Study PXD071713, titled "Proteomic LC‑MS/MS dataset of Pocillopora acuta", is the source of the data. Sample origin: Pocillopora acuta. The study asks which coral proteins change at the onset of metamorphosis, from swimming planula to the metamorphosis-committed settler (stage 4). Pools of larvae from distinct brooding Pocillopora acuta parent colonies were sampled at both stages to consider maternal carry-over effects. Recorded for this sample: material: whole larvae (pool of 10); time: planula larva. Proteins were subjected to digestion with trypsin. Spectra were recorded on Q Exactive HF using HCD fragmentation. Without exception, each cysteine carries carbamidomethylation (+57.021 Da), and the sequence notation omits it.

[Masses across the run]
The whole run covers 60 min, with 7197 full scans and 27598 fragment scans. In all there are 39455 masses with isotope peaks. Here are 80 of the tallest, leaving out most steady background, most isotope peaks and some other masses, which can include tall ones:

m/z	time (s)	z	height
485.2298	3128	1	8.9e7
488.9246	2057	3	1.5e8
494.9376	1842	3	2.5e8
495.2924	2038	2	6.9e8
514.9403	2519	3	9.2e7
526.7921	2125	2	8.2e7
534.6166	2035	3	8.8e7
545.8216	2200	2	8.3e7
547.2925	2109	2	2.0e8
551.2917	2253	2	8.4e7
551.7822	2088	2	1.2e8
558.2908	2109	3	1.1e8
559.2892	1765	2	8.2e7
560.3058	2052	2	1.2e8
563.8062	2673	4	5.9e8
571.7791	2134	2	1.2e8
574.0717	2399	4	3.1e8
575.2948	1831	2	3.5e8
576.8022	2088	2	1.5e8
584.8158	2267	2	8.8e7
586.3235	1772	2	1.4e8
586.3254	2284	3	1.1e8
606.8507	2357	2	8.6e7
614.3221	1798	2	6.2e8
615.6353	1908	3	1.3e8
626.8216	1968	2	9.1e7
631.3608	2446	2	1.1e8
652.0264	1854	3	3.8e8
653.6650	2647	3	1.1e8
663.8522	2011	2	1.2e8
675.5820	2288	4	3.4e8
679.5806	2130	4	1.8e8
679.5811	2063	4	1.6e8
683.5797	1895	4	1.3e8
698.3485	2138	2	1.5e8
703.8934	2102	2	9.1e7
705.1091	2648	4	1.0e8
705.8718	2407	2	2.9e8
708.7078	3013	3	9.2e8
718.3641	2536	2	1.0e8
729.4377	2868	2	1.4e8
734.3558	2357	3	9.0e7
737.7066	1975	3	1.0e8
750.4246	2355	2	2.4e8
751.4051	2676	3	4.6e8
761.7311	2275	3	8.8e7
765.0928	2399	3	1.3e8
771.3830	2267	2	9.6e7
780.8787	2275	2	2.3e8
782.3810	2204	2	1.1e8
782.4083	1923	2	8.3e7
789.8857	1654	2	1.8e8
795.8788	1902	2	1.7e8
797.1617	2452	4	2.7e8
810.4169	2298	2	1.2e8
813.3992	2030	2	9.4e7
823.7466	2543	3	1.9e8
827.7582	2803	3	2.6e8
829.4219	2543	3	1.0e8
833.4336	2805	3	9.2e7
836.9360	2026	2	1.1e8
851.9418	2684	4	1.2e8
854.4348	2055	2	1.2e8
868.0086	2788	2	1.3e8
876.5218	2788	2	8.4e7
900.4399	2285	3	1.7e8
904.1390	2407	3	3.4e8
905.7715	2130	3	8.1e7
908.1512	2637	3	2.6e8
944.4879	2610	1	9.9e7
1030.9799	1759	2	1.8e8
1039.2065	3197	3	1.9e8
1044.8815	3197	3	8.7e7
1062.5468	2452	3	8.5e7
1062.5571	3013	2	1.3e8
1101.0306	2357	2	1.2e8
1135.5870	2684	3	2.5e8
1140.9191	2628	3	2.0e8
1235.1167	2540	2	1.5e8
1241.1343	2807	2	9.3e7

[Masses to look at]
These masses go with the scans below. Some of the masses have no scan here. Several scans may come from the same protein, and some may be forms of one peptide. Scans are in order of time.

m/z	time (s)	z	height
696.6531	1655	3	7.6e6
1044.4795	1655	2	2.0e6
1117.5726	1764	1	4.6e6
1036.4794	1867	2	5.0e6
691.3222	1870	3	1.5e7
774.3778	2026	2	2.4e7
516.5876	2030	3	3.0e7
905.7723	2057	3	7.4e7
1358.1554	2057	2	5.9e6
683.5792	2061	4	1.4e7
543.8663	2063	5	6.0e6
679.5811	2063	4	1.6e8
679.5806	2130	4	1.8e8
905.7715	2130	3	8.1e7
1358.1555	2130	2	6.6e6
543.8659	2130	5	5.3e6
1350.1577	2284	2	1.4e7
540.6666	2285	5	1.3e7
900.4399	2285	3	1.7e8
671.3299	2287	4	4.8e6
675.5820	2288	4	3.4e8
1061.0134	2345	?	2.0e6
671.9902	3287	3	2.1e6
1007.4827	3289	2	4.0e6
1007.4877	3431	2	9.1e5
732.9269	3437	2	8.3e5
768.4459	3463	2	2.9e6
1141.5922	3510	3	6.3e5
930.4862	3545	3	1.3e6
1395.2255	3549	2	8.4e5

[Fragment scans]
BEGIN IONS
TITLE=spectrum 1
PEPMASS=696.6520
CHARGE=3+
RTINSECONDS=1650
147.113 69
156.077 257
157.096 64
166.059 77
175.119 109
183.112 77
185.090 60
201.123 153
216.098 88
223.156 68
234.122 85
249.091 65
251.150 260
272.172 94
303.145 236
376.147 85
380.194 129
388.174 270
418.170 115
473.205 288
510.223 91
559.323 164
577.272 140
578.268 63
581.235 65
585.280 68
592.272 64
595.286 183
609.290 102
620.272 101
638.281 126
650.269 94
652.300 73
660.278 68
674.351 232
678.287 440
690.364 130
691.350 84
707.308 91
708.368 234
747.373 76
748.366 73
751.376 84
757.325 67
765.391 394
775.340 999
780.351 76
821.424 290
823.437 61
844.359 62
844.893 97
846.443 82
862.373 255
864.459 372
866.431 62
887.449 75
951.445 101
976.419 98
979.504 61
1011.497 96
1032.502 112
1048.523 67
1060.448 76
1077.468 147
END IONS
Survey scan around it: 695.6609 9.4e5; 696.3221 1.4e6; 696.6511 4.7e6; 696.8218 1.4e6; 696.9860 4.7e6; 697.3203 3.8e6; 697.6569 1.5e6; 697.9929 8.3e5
Fragment annotation:
mz,ion
156.077,y1
303.145,y2
418.170,y3
581.235,y4
678.287,y5
775.340,y6
388.174,y6++
862.373,y7
976.419,y8
1077.468,y9
251.150,b2
380.194,b3
595.286,b5
708.368,b6
765.391,b7
864.459,b8
1011.497,b9
660.278,y5-H2O
757.325,y6-H2O
844.359,y7-H2O
1060.448,y9-NH3
577.272,b5-H2O
690.364,b6-H2O
747.373,b7-H2O
748.366,b7-NH3
846.443,b8-H2O
223.156,a2
157.096,GV internal
216.098,NT internal
249.091,M[+15.9949]T internal
376.147,PYD internal
473.205,PPYD internal
620.272,PPYDF internal
Proposed sequence: LHENTIGVM[+15.9949]TNSPPYDFH - 99%
Source protein: Choloylglycine hydrolase/NAAA C-terminal domain-containing protein (PMEA_00025238, A0AAU9XLW7, Pocillopora meandrina)

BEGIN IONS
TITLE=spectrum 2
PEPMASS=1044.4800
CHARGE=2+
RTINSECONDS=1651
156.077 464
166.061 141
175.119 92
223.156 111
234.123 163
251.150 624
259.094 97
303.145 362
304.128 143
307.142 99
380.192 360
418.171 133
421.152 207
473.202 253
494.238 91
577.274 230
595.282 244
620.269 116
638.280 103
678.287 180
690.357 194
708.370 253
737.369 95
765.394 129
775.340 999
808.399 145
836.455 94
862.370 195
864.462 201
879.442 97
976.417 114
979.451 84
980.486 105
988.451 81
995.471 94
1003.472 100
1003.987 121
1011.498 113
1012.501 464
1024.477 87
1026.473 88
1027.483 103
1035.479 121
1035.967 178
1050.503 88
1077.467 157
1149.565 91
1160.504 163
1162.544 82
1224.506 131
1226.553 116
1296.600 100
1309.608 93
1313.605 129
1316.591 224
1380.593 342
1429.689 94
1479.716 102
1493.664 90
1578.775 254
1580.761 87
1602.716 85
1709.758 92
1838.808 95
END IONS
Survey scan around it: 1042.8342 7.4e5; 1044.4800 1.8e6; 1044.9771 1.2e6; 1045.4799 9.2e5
Same neutral mass as scan 1, in a different charge state and at about the same time. Recurring here: that scan's y1, y2, y3, y5, y6, y7, y8 and y9.
Fragment annotation:
mz,ion
156.077,y1
303.145,y2
418.171,y3
678.287,y5
775.340,y6
862.370,y7
976.417,y8
1077.467,y9
1224.506,y10
1380.593,y12
1493.664,y13
251.150,b2
380.192,b3
494.238,b4
595.282,b5
708.370,b6
765.394,b7
864.462,b8
1011.498,b9
1313.605,b12
1160.504,y10-CH4SO
1316.591,y12-CH4SO
577.274,b5-H2O
690.357,b6-H2O
1296.600,b12-NH3
223.156,a2
1035.479,precursor-H2O++
1035.967,precursor-NH3++
473.202,PPYD internal
620.269,PPYDF internal
Proposed sequence: LHENTIGVM[+15.9949]TNSPPYDFH - 99%
Source protein: Choloylglycine hydrolase/NAAA C-terminal domain-containing protein (PMEA_00025238, A0AAU9XLW7, Pocillopora meandrina)

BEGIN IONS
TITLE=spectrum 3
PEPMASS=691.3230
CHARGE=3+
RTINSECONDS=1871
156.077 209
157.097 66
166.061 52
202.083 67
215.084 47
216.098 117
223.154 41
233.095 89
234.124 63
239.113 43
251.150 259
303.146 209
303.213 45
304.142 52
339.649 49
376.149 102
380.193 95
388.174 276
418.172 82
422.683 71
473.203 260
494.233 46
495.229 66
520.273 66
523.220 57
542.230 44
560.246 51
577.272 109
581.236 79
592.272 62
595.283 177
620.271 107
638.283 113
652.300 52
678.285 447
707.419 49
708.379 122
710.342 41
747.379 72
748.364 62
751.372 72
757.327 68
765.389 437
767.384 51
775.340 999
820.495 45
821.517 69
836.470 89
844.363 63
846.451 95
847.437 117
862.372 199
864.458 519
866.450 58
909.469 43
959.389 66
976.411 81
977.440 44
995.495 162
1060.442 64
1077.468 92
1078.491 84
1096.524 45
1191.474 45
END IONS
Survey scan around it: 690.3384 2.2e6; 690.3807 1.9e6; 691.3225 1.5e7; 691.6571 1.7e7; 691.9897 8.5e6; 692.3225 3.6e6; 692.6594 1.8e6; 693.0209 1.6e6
Relative to scan 1, this peptide measures about 15.99 Da lighter. Shared peaks include scan 1's y3, y4, y5, y6, y6++, y7, y8 and y9. Moved by the same mass: scan 1's b9 to 995.495.
Fragment annotation:
mz,ion
156.077,y1
303.146,y2
418.172,y3
581.236,y4
678.285,y5
339.649,y5++
775.340,y6
388.174,y6++
862.372,y7
976.411,y8
1077.468,y9
251.150,b2
380.193,b3
494.233,b4
595.283,b5
765.389,b7
864.458,b8
995.495,b9
757.327,y6-H2O
844.363,y7-H2O
422.683,y7-H2O++
959.389,y8-NH3
1060.442,y9-NH3
1191.474,y10-NH3
577.272,b5-H2O
747.379,b7-H2O
748.364,b7-NH3
846.451,b8-H2O
847.437,b8-NH3
223.154,a2
157.097,GV internal
202.083,NS internal
215.084,MT-H2O internal
216.098,NT internal
233.095,MT internal
376.149,PYD internal
473.203,PPYD internal
523.220,PYDF internal
620.271,PPYDF internal
Proposed sequence: LHENTIGVMTNSPPYDFH - 99%
Source protein: Choloylglycine hydrolase/NAAA C-terminal domain-containing protein (PMEA_00025238, A0AAU9XLW7, Pocillopora meandrina)

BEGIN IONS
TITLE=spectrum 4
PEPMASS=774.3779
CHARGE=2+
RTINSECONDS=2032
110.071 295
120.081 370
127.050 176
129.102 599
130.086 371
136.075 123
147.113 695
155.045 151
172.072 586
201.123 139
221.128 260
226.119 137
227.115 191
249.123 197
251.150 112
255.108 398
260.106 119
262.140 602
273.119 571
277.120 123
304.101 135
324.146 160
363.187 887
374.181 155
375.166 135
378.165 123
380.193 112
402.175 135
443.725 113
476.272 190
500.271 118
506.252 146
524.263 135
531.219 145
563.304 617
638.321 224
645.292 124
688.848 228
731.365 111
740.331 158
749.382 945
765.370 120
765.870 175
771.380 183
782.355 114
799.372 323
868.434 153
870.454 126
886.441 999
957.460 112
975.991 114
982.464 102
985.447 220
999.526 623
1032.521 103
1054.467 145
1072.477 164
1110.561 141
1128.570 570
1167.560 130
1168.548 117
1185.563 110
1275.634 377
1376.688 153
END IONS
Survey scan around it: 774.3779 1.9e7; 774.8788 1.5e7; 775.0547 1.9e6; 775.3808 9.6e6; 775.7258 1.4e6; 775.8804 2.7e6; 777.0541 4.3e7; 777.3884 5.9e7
Fragment annotation:
mz,ion
147.113,y1
262.140,y2
363.187,y3
476.272,y4
563.304,y5
749.382,y6
886.441,y7
443.725,y7++
999.526,y8
500.271,y8++
1128.570,y9
1275.634,y10
638.321,y10++
1376.688,y11
688.848,y11++
172.072,b2
273.119,b3
799.372,b7
985.447,b8
1072.477,b9
1185.563,b10
129.102,y1-H2O
130.086,y1-NH3
731.365,y6-H2O
868.434,y7-H2O
1110.561,y9-H2O
155.045,b2-NH3
255.108,b3-H2O
402.175,b4-H2O
531.219,b5-H2O
645.292,b6-NH3
1054.467,b9-H2O
1167.560,b10-H2O
1168.548,b10-NH3
771.380,a7
957.460,a8
765.370,precursor-H2O++
765.870,precursor-NH3++
201.123,SI internal
221.128,TF-CO internal
249.123,TF internal
251.150,LH internal
277.120,FE internal
324.146,HW internal
378.165,TFE internal
380.193,ELH internal
524.263,LHWS internal
110.071,imm(H)
120.081,imm(F)
Proposed sequence: GNTFELHWSITDK - 99%
Source protein: Choloylglycine hydrolase/NAAA C-terminal domain-containing protein (PMEA_00025238, A0AAU9XLW7, Pocillopora meandrina)

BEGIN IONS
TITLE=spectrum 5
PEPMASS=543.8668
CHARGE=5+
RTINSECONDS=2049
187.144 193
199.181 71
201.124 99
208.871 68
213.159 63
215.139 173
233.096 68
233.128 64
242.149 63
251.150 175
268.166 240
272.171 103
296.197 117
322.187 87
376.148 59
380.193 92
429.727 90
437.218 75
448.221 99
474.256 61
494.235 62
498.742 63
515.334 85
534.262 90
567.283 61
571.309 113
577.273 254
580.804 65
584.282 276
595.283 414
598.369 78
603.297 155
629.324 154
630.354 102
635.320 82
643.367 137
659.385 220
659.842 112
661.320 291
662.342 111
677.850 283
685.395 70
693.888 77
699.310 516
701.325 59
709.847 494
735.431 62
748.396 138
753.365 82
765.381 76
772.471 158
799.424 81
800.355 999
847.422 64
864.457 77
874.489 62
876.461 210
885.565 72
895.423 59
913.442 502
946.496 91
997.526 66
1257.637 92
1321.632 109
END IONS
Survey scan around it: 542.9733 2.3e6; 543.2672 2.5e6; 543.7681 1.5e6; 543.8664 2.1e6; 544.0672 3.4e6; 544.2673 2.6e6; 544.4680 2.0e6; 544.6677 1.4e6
Relative to scan 2, this peptide measures about 627.35 Da heavier. The peaks in common include scan 2's b2, b3, b4, b5, b7 and b8.
Fragment annotation:
mz,ion
515.334,y4
799.424,y6
946.496,y7
1321.632,y10
661.320,y10++
709.847,y11++
753.365,y12++
251.150,b2
380.193,b3
494.235,b4
595.283,b5
765.381,b7
864.457,b8
598.369,y5-CH4SO
997.526,y8-CH4SO
1257.637,y10-CH4SO
629.324,y10-CH4SO++
677.850,y11-CH4SO++
577.273,b5-H2O
847.422,b8-NH3
376.148,PYD internal
Proposed sequence: LHENTIGVMTNSPPYDFHM[+15.9949]LNLR - 99%
Source protein: Choloylglycine hydrolase/NAAA C-terminal domain-containing protein (PMEA_00025238, A0AAU9XLW7, Pocillopora meandrina)

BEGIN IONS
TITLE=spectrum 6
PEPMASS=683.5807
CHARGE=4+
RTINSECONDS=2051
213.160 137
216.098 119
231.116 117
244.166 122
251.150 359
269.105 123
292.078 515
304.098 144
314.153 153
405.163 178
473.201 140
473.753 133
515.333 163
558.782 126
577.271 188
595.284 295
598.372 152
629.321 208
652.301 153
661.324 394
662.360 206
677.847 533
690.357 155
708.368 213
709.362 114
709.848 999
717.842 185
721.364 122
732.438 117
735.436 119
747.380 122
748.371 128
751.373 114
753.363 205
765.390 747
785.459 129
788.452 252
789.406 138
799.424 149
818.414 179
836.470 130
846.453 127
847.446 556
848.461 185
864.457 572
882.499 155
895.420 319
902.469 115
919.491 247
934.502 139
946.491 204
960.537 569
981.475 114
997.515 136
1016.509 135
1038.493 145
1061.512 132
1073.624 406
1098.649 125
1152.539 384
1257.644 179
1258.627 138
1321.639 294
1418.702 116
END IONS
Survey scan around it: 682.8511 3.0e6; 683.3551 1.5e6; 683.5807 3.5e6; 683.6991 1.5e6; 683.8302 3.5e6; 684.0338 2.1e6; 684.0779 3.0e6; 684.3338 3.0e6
Compared with scan 5, this peptide measures about 16.00 Da heavier. Recurring here: that scan's b8, y4, y6, y7, y10, y10++, y11++ and y12++.
Fragment annotation:
mz,ion
515.333,y4
662.360,y5
799.424,y6
946.491,y7
473.753,y7++
1061.512,y8
1321.639,y10
661.324,y10++
1418.702,y11
709.848,y11++
753.363,y12++
251.150,b2
595.284,b5
708.368,b6
765.390,b7
864.457,b8
882.499,y7-CH4SO
997.515,y8-CH4SO
1257.644,y10-CH4SO
629.321,y10-CH4SO++
677.847,y11-CH4SO++
721.364,y12-CH4SO++
577.271,b5-H2O
690.357,b6-H2O
747.380,b7-H2O
748.371,b7-NH3
846.453,b8-H2O
216.098,NT internal
473.201,PPYD internal
Proposed sequence: LHENTIGVM[+15.9949]TNSPPYDFHM[+15.9949]LNLR - 99%
Source protein: Choloylglycine hydrolase/NAAA C-terminal domain-containing protein (PMEA_00025238, A0AAU9XLW7, Pocillopora meandrina)

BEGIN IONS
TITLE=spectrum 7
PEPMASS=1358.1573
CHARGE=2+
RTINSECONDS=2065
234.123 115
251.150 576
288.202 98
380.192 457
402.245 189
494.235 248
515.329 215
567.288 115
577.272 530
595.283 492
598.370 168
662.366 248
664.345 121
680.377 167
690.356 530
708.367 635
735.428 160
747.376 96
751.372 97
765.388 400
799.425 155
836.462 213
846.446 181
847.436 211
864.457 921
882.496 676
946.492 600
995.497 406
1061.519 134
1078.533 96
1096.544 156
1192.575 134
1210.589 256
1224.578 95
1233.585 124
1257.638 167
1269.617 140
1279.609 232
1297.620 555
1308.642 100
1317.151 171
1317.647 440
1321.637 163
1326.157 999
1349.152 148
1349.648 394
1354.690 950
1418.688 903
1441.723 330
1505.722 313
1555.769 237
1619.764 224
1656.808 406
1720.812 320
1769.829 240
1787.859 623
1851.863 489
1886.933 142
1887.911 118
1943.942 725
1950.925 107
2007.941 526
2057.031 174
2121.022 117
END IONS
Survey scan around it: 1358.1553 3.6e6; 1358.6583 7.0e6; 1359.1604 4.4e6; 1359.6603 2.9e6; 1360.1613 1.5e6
The same neutral mass as scan 5, in a different charge state and at about the same time. Shared peaks include that scan's b4, b5, b7, b8, y4, y6, y7 and y10.
Fragment annotation:
mz,ion
288.202,y2
402.245,y3
515.329,y4
662.366,y5
799.425,y6
946.492,y7
1061.519,y8
1224.578,y9
1321.637,y10
1418.688,y11
1505.722,y12
1619.764,y13
1720.812,y14
1851.863,y15
1950.925,y16
2007.941,y17
2121.022,y18
251.150,b2
380.192,b3
494.235,b4
595.283,b5
708.367,b6
765.388,b7
864.457,b8
995.497,b9
1096.544,b10
1210.589,b11
1297.620,b12
1769.829,b16
598.370,y5-CH4SO
735.428,y6-CH4SO
882.496,y7-CH4SO
1257.638,y10-CH4SO
1354.690,y11-CH4SO
1441.723,y12-CH4SO
1555.769,y13-CH4SO
1656.808,y14-CH4SO
1787.859,y15-CH4SO
1943.942,y17-CH4SO
2057.031,y18-CH4SO
577.272,b5-H2O
690.356,b6-H2O
747.376,b7-H2O
846.446,b8-H2O
847.436,b8-NH3
1078.533,b10-H2O
1192.575,b11-H2O
1279.609,b12-H2O
567.288,a5
680.377,a6
836.462,a8
1269.617,a12
1326.157,precursor-CH4SO++
1349.152,precursor-H2O++
1349.648,precursor-NH3++
Proposed sequence: LHENTIGVMTNSPPYDFHM[+15.9949]LNLR - 99%
Source protein: Choloylglycine hydrolase/NAAA C-terminal domain-containing protein (PMEA_00025238, A0AAU9XLW7, Pocillopora meandrina)

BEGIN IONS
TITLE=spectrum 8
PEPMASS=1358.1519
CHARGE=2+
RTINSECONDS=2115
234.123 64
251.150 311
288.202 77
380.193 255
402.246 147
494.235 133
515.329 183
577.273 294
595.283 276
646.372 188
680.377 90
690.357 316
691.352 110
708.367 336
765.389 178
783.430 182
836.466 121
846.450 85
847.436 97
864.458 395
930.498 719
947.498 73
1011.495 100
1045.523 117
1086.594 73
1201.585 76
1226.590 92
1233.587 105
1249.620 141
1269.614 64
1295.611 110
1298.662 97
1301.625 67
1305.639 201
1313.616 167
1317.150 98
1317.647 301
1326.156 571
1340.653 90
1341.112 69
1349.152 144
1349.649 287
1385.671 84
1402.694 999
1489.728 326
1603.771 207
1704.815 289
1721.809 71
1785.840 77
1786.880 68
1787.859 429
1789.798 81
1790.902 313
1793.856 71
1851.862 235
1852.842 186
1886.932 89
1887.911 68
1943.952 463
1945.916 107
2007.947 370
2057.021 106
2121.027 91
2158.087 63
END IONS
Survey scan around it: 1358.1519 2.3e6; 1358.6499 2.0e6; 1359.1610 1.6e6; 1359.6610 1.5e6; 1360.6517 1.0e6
The same neutral mass as scan 5, at another charge. A modification may sit on another residue here, which would move the fragments between the two sites. Shared peaks include scan 5's b2, b3, b4, b5, b7, b8 and y4.
Fragment annotation:
mz,ion
288.202,y2
402.246,y3
515.329,y4
646.372,y5
783.430,y6
930.498,y7
1045.523,y8
1305.639,y10
1402.694,y11
1489.728,y12
1603.771,y13
1704.815,y14
1851.862,y15
2007.947,y17
2121.027,y18
251.150,b2
380.193,b3
494.235,b4
595.283,b5
708.367,b6
765.389,b7
864.458,b8
1011.495,b9
1226.590,b11
1313.616,b12
1385.671,y11-NH3
1787.859,y15-CH4SO
1886.932,y16-CH4SO
1943.952,y17-CH4SO
2057.021,y18-CH4SO
2158.087,y19-CH4SO
577.273,b5-H2O
690.357,b6-H2O
846.450,b8-H2O
847.436,b8-NH3
947.498,b9-CH4SO
1249.620,b12-CH4SO
1295.611,b12-H2O
1721.809,b16-CH4SO
680.377,a6
836.466,a8
1326.156,precursor-CH4SO++
1349.152,precursor-H2O++
1349.649,precursor-NH3++
Proposed sequence: LHENTIGVM[+15.9949]TNSPPYDFHMLNLR - 99%
Source protein: Choloylglycine hydrolase/NAAA C-terminal domain-containing protein (PMEA_00025238, A0AAU9XLW7, Pocillopora meandrina)

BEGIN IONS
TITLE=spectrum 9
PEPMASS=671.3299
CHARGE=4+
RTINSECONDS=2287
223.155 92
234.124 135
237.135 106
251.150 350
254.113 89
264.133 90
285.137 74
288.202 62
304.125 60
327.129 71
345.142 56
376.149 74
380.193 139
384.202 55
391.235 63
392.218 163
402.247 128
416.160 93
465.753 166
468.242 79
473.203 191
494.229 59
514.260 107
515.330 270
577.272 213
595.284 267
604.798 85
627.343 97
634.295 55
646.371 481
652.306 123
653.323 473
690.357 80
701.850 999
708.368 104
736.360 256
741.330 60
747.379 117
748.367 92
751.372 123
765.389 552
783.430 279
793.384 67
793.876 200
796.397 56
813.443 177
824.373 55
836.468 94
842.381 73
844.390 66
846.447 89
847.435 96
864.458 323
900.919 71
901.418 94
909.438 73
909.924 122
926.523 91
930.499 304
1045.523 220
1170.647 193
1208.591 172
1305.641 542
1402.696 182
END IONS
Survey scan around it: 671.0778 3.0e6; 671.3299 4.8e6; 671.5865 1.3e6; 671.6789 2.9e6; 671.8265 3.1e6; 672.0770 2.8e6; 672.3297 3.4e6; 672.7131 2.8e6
Relative to scan 8, the neutral mass is about 33.00 Da lighter. Recurring here: scan 8's y3, y4, y5, y6, y7, y8, y10 and y11.
Fragment annotation:
mz,ion
288.202,y2
402.247,y3
515.330,y4
646.371,y5
783.430,y6
392.218,y6++
930.499,y7
465.753,y7++
1045.523,y8
1208.591,y9
604.798,y9++
1305.641,y10
653.323,y10++
1402.696,y11
701.850,y11++
793.876,y13++
909.924,y15++
251.150,b2
380.193,b3
595.284,b5
708.368,b6
765.389,b7
864.458,b8
514.260,y8-H2O++
736.360,y12-H2O++
900.919,y15-H2O++
577.272,b5-H2O
690.357,b6-H2O
747.379,b7-H2O
748.367,b7-NH3
846.447,b8-H2O
847.435,b8-NH3
223.155,a2
836.468,a8
285.137,FH internal
327.129,ENT-H2O internal
345.142,ENT internal
376.149,PYD internal
473.203,PPYD internal
901.418,y15-H2O++ iso1
Proposed sequence: LHENTIGVMTN[-17.0265]SPPYDFHMLNLR - 75%
Source protein: Choloylglycine hydrolase/NAAA C-terminal domain-containing protein (PMEA_00025238, A0AAU9XLW7, Pocillopora meandrina), if the peptide is right

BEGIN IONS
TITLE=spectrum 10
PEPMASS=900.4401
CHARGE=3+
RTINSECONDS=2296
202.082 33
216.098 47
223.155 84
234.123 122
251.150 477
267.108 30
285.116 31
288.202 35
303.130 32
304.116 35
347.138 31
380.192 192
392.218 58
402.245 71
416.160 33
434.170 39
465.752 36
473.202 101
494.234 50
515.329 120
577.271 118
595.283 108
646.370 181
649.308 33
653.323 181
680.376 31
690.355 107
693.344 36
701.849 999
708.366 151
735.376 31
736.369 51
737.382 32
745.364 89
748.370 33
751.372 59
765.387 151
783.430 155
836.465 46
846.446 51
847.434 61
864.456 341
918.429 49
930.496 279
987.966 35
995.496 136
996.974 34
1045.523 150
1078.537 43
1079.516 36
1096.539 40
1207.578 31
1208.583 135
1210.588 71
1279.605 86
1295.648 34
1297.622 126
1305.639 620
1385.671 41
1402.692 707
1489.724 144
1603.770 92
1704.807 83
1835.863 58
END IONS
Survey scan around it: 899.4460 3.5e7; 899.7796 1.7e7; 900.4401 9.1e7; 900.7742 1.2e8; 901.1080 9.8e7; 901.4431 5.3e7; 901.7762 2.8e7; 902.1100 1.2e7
Relative to scan 8, this peptide measures about 15.99 Da lighter. Shared peaks include scan 8's y6, y7, y8, y10, y11, y12, y13 and y14. Moved by the same mass: scan 8's b9 to 995.496, b11 to 1210.588, b12 to 1297.622, y15 to 1835.863.
Fragment annotation:
mz,ion
288.202,y2
402.245,y3
515.329,y4
646.370,y5
783.430,y6
392.218,y6++
930.496,y7
465.752,y7++
1045.523,y8
1208.583,y9
1305.639,y10
653.323,y10++
1402.692,y11
701.849,y11++
1489.724,y12
745.364,y12++
1603.770,y13
1704.807,y14
1835.863,y15
918.429,y15++
251.150,b2
380.192,b3
494.234,b4
595.283,b5
708.366,b6
765.387,b7
864.456,b8
995.496,b9
1096.539,b10
1210.588,b11
1297.622,b12
649.308,b12++
1385.671,y11-NH3
987.966,y17-NH3++
577.271,b5-H2O
690.355,b6-H2O
846.446,b8-H2O
847.434,b8-NH3
1078.537,b10-H2O
1079.516,b10-NH3
1279.605,b12-H2O
223.155,a2
680.376,a6
836.465,a8
202.082,NS internal
216.098,NT internal
267.108,HE internal
303.130,TNS internal
347.138,MTN internal
434.170,MTNS internal
473.202,PPYD internal
Proposed sequence: LHENTIGVMTNSPPYDFHMLNLR - 99%
Source protein: Choloylglycine hydrolase/NAAA C-terminal domain-containing protein (PMEA_00025238, A0AAU9XLW7, Pocillopora meandrina)

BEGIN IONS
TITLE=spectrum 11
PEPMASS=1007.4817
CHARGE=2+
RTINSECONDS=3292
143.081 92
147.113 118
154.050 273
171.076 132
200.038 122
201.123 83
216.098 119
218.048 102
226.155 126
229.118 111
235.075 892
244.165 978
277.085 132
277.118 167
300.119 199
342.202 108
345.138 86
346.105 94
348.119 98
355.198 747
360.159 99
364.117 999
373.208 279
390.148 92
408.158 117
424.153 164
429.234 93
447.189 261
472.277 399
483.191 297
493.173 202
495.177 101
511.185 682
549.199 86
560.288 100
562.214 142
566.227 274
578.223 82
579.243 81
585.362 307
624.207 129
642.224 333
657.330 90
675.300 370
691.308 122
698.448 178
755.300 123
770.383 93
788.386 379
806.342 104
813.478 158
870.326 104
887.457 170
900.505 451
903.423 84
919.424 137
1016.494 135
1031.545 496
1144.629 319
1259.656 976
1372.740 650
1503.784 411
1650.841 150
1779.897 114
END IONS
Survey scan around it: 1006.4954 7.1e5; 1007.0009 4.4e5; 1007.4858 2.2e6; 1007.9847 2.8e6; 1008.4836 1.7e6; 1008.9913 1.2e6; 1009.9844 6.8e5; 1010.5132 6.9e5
Fragment annotation:
mz,ion
147.113,y1
244.165,y2
373.208,y3
472.277,y4
585.362,y5
698.448,y6
813.478,y7
900.505,y8
1031.545,y9
1144.629,y10
1259.656,y11
1372.740,y12
1503.784,y13
1650.841,y14
1779.897,y15
235.075,b2
364.117,b3
511.185,b4
642.224,b5
226.155,y2-H2O
355.198,y3-H2O
171.076,b2-CH4SO
300.119,b3-CH4SO
346.105,b3-H2O
447.189,b4-CH4SO
493.173,b4-H2O
578.223,b5-CH4SO
691.308,b6-CH4SO
806.342,b7-CH4SO
919.424,b8-CH4SO
483.191,a4
201.123,ID-CO internal
229.118,ID internal
277.085,M[+15.9949]E internal
277.118,EF internal
342.202,IDL internal
360.159,MID internal
390.148,EFM-H2O internal
408.158,EFM internal
424.153,M[+15.9949]EF internal
429.234,SDII internal
Proposed sequence: SM[+15.9949]EFMIDLMSDIIVEPK - 99%
Source protein: Choloylglycine hydrolase/NAAA C-terminal domain-containing protein (PMEA_00025238, A0AAU9XLW7, Pocillopora meandrina)

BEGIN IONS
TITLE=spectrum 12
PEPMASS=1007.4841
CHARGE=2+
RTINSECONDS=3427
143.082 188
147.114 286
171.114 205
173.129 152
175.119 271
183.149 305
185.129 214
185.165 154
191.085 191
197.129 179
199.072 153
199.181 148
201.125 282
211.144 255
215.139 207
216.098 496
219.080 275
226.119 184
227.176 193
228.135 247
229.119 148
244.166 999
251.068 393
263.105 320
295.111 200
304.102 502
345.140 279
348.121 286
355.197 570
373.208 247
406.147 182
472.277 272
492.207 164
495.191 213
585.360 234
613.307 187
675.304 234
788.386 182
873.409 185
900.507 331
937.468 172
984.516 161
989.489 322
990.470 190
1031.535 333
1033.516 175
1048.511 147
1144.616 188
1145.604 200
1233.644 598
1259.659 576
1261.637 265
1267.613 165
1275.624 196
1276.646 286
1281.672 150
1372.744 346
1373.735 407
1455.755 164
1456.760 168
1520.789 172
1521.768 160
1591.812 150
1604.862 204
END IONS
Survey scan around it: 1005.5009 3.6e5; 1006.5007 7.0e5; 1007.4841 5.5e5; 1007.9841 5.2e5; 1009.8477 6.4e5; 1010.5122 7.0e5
The same precursor as scan 11, but 2 min later. A modification may sit on another residue here, which would move the fragments between the two sites. Recurring here: that scan's y3, y4, y5, y8, y9, y10, y11 and y12.
Fragment annotation:
mz,ion
147.114,y1
244.166,y2
373.208,y3
472.277,y4
585.360,y5
900.507,y8
1031.535,y9
1144.616,y10
1259.659,y11
1372.744,y12
219.080,b2
348.121,b3
495.191,b4
355.197,y3-H2O
191.085,a2
Proposed sequence: SMEFM[+15.9949]IDLMSDIIVEPK - 95%
Source protein: Choloylglycine hydrolase/NAAA C-terminal domain-containing protein (PMEA_00025238, A0AAU9XLW7, Pocillopora meandrina)

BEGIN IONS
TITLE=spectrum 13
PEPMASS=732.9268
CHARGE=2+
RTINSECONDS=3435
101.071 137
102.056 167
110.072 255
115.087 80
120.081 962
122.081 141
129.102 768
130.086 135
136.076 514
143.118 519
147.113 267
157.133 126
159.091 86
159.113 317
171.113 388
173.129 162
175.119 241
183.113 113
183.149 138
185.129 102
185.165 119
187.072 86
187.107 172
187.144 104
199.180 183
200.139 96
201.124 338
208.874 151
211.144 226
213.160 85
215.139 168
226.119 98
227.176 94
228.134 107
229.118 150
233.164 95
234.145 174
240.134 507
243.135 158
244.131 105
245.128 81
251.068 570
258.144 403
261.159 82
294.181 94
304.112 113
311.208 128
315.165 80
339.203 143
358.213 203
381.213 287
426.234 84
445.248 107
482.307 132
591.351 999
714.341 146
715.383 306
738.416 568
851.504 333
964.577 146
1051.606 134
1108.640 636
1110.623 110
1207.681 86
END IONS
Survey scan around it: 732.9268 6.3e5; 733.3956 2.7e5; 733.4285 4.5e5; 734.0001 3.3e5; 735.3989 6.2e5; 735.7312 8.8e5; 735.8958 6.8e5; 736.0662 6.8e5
Fragment annotation:
mz,ion
147.113,y1
234.145,y2
381.213,y3
591.351,y5
738.416,y6
851.504,y7
964.577,y8
1108.640,y10
171.113,b2
258.144,b3
129.102,y1-H2O
130.086,y1-NH3
240.134,b3-H2O
339.203,b4-H2O
143.118,a2
159.113,SV-CO internal
173.129,LS-CO internal
183.113,LS-H2O internal
183.149,PL-CO internal
187.107,SV internal
199.180,LL-CO internal
201.124,LS internal
211.144,PL internal
226.119,SVG-H2O internal
227.176,LL internal
233.164,LF-CO internal
244.131,SVG internal
245.128,FP internal
261.159,LF internal
358.213,LFP internal
120.081,imm(F)
Proposed sequence: GLSVGSLLFPLFSK - 99%
Source protein: Choloylglycine hydrolase/NAAA C-terminal domain-containing protein (PMEA_00025238, A0AAU9XLW7, Pocillopora meandrina)

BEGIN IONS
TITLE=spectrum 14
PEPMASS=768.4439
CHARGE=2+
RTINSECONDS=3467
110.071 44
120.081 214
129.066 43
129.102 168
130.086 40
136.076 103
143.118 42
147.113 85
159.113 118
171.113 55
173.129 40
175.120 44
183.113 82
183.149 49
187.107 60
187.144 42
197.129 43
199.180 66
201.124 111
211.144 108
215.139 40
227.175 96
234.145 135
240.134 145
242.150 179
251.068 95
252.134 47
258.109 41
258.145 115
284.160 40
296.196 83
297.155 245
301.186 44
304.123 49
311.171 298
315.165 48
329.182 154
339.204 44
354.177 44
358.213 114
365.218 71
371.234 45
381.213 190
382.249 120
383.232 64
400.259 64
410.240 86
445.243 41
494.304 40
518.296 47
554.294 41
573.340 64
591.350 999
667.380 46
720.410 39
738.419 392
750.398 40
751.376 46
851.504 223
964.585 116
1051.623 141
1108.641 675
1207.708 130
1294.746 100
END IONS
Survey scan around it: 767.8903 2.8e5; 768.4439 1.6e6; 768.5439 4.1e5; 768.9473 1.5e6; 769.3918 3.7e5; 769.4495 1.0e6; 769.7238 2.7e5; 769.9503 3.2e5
Compared with scan 13, this peptide measures about 71.03 Da heavier. Recurring here: scan 13's y1, y2, y3, y5, y6, y7, y8 and y10. Shifted by that mass: scan 13's b2 to 242.150 (b3 here), b3 to 329.182 (b4 here).
Fragment annotation:
mz,ion
147.113,y1
234.145,y2
381.213,y3
591.350,y5
738.419,y6
851.504,y7
964.585,y8
1051.623,y9
1108.641,y10
1207.708,y11
1294.746,y12
129.066,b2
242.150,b3
329.182,b4
129.102,y1-H2O
130.086,y1-NH3
573.340,y5-H2O
720.410,y6-H2O
311.171,b4-H2O
410.240,b5-H2O
554.294,b7-H2O
667.380,b8-H2O
301.186,a4
143.118,GL-CO internal
159.113,SV-CO internal
171.113,GL internal
173.129,LS-CO internal
183.113,LS-H2O internal
183.149,PL-CO internal
187.107,SV internal
199.180,LL-CO internal
201.124,LS internal
211.144,PL internal
227.175,LL internal
240.134,GLS-H2O internal
258.145,GLS internal
358.213,LFP internal
445.243,PLFS internal
120.081,imm(F)
Proposed sequence: AGLSVGSLLFPLFSK - 99%
Source protein: Choloylglycine hydrolase/NAAA C-terminal domain-containing protein (PMEA_00025238, A0AAU9XLW7, Pocillopora meandrina)

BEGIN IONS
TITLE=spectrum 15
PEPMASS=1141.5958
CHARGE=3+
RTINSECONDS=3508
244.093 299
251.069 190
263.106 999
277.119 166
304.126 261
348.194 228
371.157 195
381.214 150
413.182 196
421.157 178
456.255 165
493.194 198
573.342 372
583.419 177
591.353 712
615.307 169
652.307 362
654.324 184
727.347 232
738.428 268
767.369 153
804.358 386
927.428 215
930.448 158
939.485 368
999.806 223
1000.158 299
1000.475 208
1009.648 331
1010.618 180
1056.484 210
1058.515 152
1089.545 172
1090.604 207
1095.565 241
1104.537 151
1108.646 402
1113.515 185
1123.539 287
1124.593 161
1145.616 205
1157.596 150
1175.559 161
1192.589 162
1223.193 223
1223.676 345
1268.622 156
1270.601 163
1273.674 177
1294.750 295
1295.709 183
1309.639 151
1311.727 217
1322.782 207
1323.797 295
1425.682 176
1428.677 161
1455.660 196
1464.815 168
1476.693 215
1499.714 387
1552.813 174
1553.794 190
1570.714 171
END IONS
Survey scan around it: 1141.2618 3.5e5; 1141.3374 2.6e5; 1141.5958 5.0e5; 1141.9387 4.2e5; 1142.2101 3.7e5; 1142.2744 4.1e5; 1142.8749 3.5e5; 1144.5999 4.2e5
Fragment annotation:
mz,ion
381.214,y3
591.353,y5
738.428,y6
1108.646,y10
1294.750,y12
348.194,b3
573.342,y5-H2O
Proposed sequence: IAYLNGLDSPIAGADGQNDAGLSVGSLLFPLFSK picked at isotope +2 - 30%; IAYLN[+0.9840]GLDSPIAGADGQNDAGLSVGSLLFPLFSK picked at isotope +1 - 25%
Source protein: Choloylglycine hydrolase/NAAA C-terminal domain-containing protein (PMEA_00025238, A0AAU9XLW7, Pocillopora meandrina), if the peptide is right

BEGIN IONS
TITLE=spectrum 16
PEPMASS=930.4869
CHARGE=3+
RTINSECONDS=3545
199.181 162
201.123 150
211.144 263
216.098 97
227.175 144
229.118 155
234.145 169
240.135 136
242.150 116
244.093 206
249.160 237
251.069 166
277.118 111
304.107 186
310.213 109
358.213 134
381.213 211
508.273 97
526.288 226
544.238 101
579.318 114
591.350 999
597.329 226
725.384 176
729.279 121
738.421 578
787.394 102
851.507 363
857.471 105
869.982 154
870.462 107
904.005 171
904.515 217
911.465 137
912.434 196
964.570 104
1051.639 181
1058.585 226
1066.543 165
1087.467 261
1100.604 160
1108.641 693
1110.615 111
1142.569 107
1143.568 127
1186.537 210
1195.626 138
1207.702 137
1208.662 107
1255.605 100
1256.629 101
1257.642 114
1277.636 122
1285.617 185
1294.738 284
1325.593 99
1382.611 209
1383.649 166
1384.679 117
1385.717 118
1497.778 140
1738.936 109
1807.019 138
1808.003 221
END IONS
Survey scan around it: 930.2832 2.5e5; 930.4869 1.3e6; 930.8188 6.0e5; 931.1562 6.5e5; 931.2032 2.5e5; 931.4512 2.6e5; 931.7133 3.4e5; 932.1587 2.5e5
Relative to scan 14, the neutral mass is about 1253.57 Da heavier. Shared peaks include that scan's y2, y3, y5, y6, y7, y10, y11 and y12. Moved by the same mass: that scan's b2 to 1382.611 (b15 here).
Fragment annotation:
mz,ion
234.145,y2
381.213,y3
591.350,y5
738.421,y6
851.507,y7
1108.641,y10
1207.702,y11
1294.738,y12
229.118,b2
526.288,b5
597.329,b6
725.384,b8
1325.593,b14
1382.611,b15
508.273,b5-H2O
579.318,b6-H2O
201.123,a2
199.181,LL-CO internal
211.144,PI internal
227.175,LL internal
242.150,IAG internal
244.093,GAD internal
358.213,LFP internal
Proposed sequence: LDSPIAGADGQNDAGLSVGSLLFPLFSK - 99%
Source protein: Choloylglycine hydrolase/NAAA C-terminal domain-containing protein (PMEA_00025238, A0AAU9XLW7, Pocillopora meandrina)

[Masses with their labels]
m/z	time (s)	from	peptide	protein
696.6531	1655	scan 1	LHENTIGVM[+15.9949]TNSPPYDFH	Choloylglycine hydrolase/NAAA C-terminal domain-containing protein (A0AAU9XLW7)
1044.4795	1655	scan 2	LHENTIGVM[+15.9949]TNSPPYDFH	Choloylglycine hydrolase/NAAA C-terminal domain-containing protein (A0AAU9XLW7)
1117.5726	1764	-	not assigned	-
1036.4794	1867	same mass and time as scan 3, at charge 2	LHENTIGVMTNSPPYDFH	Choloylglycine hydrolase/NAAA C-terminal domain-containing protein (A0AAU9XLW7)
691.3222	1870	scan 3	LHENTIGVMTNSPPYDFH	Choloylglycine hydrolase/NAAA C-terminal domain-containing protein (A0AAU9XLW7)
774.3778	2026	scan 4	GNTFELHWSITDK	Choloylglycine hydrolase/NAAA C-terminal domain-containing protein (A0AAU9XLW7)
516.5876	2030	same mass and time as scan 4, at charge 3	GNTFELHWSITDK	Choloylglycine hydrolase/NAAA C-terminal domain-containing protein (A0AAU9XLW7)
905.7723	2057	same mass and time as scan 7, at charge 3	LHENTIGVMTNSPPYDFHM[+15.9949]LNLR	Choloylglycine hydrolase/NAAA C-terminal domain-containing protein (A0AAU9XLW7)
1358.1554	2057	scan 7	LHENTIGVMTNSPPYDFHM[+15.9949]LNLR	Choloylglycine hydrolase/NAAA C-terminal domain-containing protein (A0AAU9XLW7)
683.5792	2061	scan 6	LHENTIGVM[+15.9949]TNSPPYDFHM[+15.9949]LNLR	Choloylglycine hydrolase/NAAA C-terminal domain-containing protein (A0AAU9XLW7)
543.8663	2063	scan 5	LHENTIGVMTNSPPYDFHM[+15.9949]LNLR	Choloylglycine hydrolase/NAAA C-terminal domain-containing protein (A0AAU9XLW7)
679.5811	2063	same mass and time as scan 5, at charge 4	LHENTIGVMTNSPPYDFHM[+15.9949]LNLR	Choloylglycine hydrolase/NAAA C-terminal domain-containing protein (A0AAU9XLW7)
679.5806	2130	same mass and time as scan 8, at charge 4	LHENTIGVM[+15.9949]TNSPPYDFHMLNLR	Choloylglycine hydrolase/NAAA C-terminal domain-containing protein (A0AAU9XLW7)
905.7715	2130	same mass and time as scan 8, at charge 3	LHENTIGVM[+15.9949]TNSPPYDFHMLNLR	Choloylglycine hydrolase/NAAA C-terminal domain-containing protein (A0AAU9XLW7)
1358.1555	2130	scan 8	LHENTIGVM[+15.9949]TNSPPYDFHMLNLR	Choloylglycine hydrolase/NAAA C-terminal domain-containing protein (A0AAU9XLW7)
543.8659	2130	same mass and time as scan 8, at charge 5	LHENTIGVM[+15.9949]TNSPPYDFHMLNLR	Choloylglycine hydrolase/NAAA C-terminal domain-containing protein (A0AAU9XLW7)
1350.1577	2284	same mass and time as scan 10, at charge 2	LHENTIGVMTNSPPYDFHMLNLR	Choloylglycine hydrolase/NAAA C-terminal domain-containing protein (A0AAU9XLW7)
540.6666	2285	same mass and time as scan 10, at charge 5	LHENTIGVMTNSPPYDFHMLNLR	Choloylglycine hydrolase/NAAA C-terminal domain-containing protein (A0AAU9XLW7)
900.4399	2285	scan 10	LHENTIGVMTNSPPYDFHMLNLR	Choloylglycine hydrolase/NAAA C-terminal domain-containing protein (A0AAU9XLW7)
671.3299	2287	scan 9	LHENTIGVMTN[-17.0265]SPPYDFHMLNLR (uncertain)	Choloylglycine hydrolase/NAAA C-terminal domain-containing protein (A0AAU9XLW7), if the peptide is right
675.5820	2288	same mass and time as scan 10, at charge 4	LHENTIGVMTNSPPYDFHMLNLR	Choloylglycine hydrolase/NAAA C-terminal domain-containing protein (A0AAU9XLW7)
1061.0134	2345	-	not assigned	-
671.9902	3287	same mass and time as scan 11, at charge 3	SM[+15.9949]EFMIDLMSDIIVEPK	Choloylglycine hydrolase/NAAA C-terminal domain-containing protein (A0AAU9XLW7)
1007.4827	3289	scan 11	SM[+15.9949]EFMIDLMSDIIVEPK	Choloylglycine hydrolase/NAAA C-terminal domain-containing protein (A0AAU9XLW7)
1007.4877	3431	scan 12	SMEFM[+15.9949]IDLMSDIIVEPK	Choloylglycine hydrolase/NAAA C-terminal domain-containing protein (A0AAU9XLW7)
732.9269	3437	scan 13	GLSVGSLLFPLFSK	Choloylglycine hydrolase/NAAA C-terminal domain-containing protein (A0AAU9XLW7)
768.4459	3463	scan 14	AGLSVGSLLFPLFSK	Choloylglycine hydrolase/NAAA C-terminal domain-containing protein (A0AAU9XLW7)
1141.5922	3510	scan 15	IAYLNGLDSPIAGADGQNDAGLSVGSLLFPLFSK picked at isotope +2 (only a guess)	Choloylglycine hydrolase/NAAA C-terminal domain-containing protein (A0AAU9XLW7), if the peptide is right
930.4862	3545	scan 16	LDSPIAGADGQNDAGLSVGSLLFPLFSK	Choloylglycine hydrolase/NAAA C-terminal domain-containing protein (A0AAU9XLW7)
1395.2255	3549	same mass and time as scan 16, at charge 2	LDSPIAGADGQNDAGLSVGSLLFPLFSK	Choloylglycine hydrolase/NAAA C-terminal domain-containing protein (A0AAU9XLW7)

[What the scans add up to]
- Scans 1, 2, 3, 4, 5, 6, 7, 8, 10, 11, 12, 13, 14 and 16: 7 peptides of Choloylglycine hydrolase/NAAA C-terminal domain-containing protein (PMEA_00025238, A0AAU9XLW7, Pocillopora meandrina). These scans cover residues 37-53, 86-113, 164-176 and 192-214 of its 370 residues. Scans 9 and 15 may belong here too.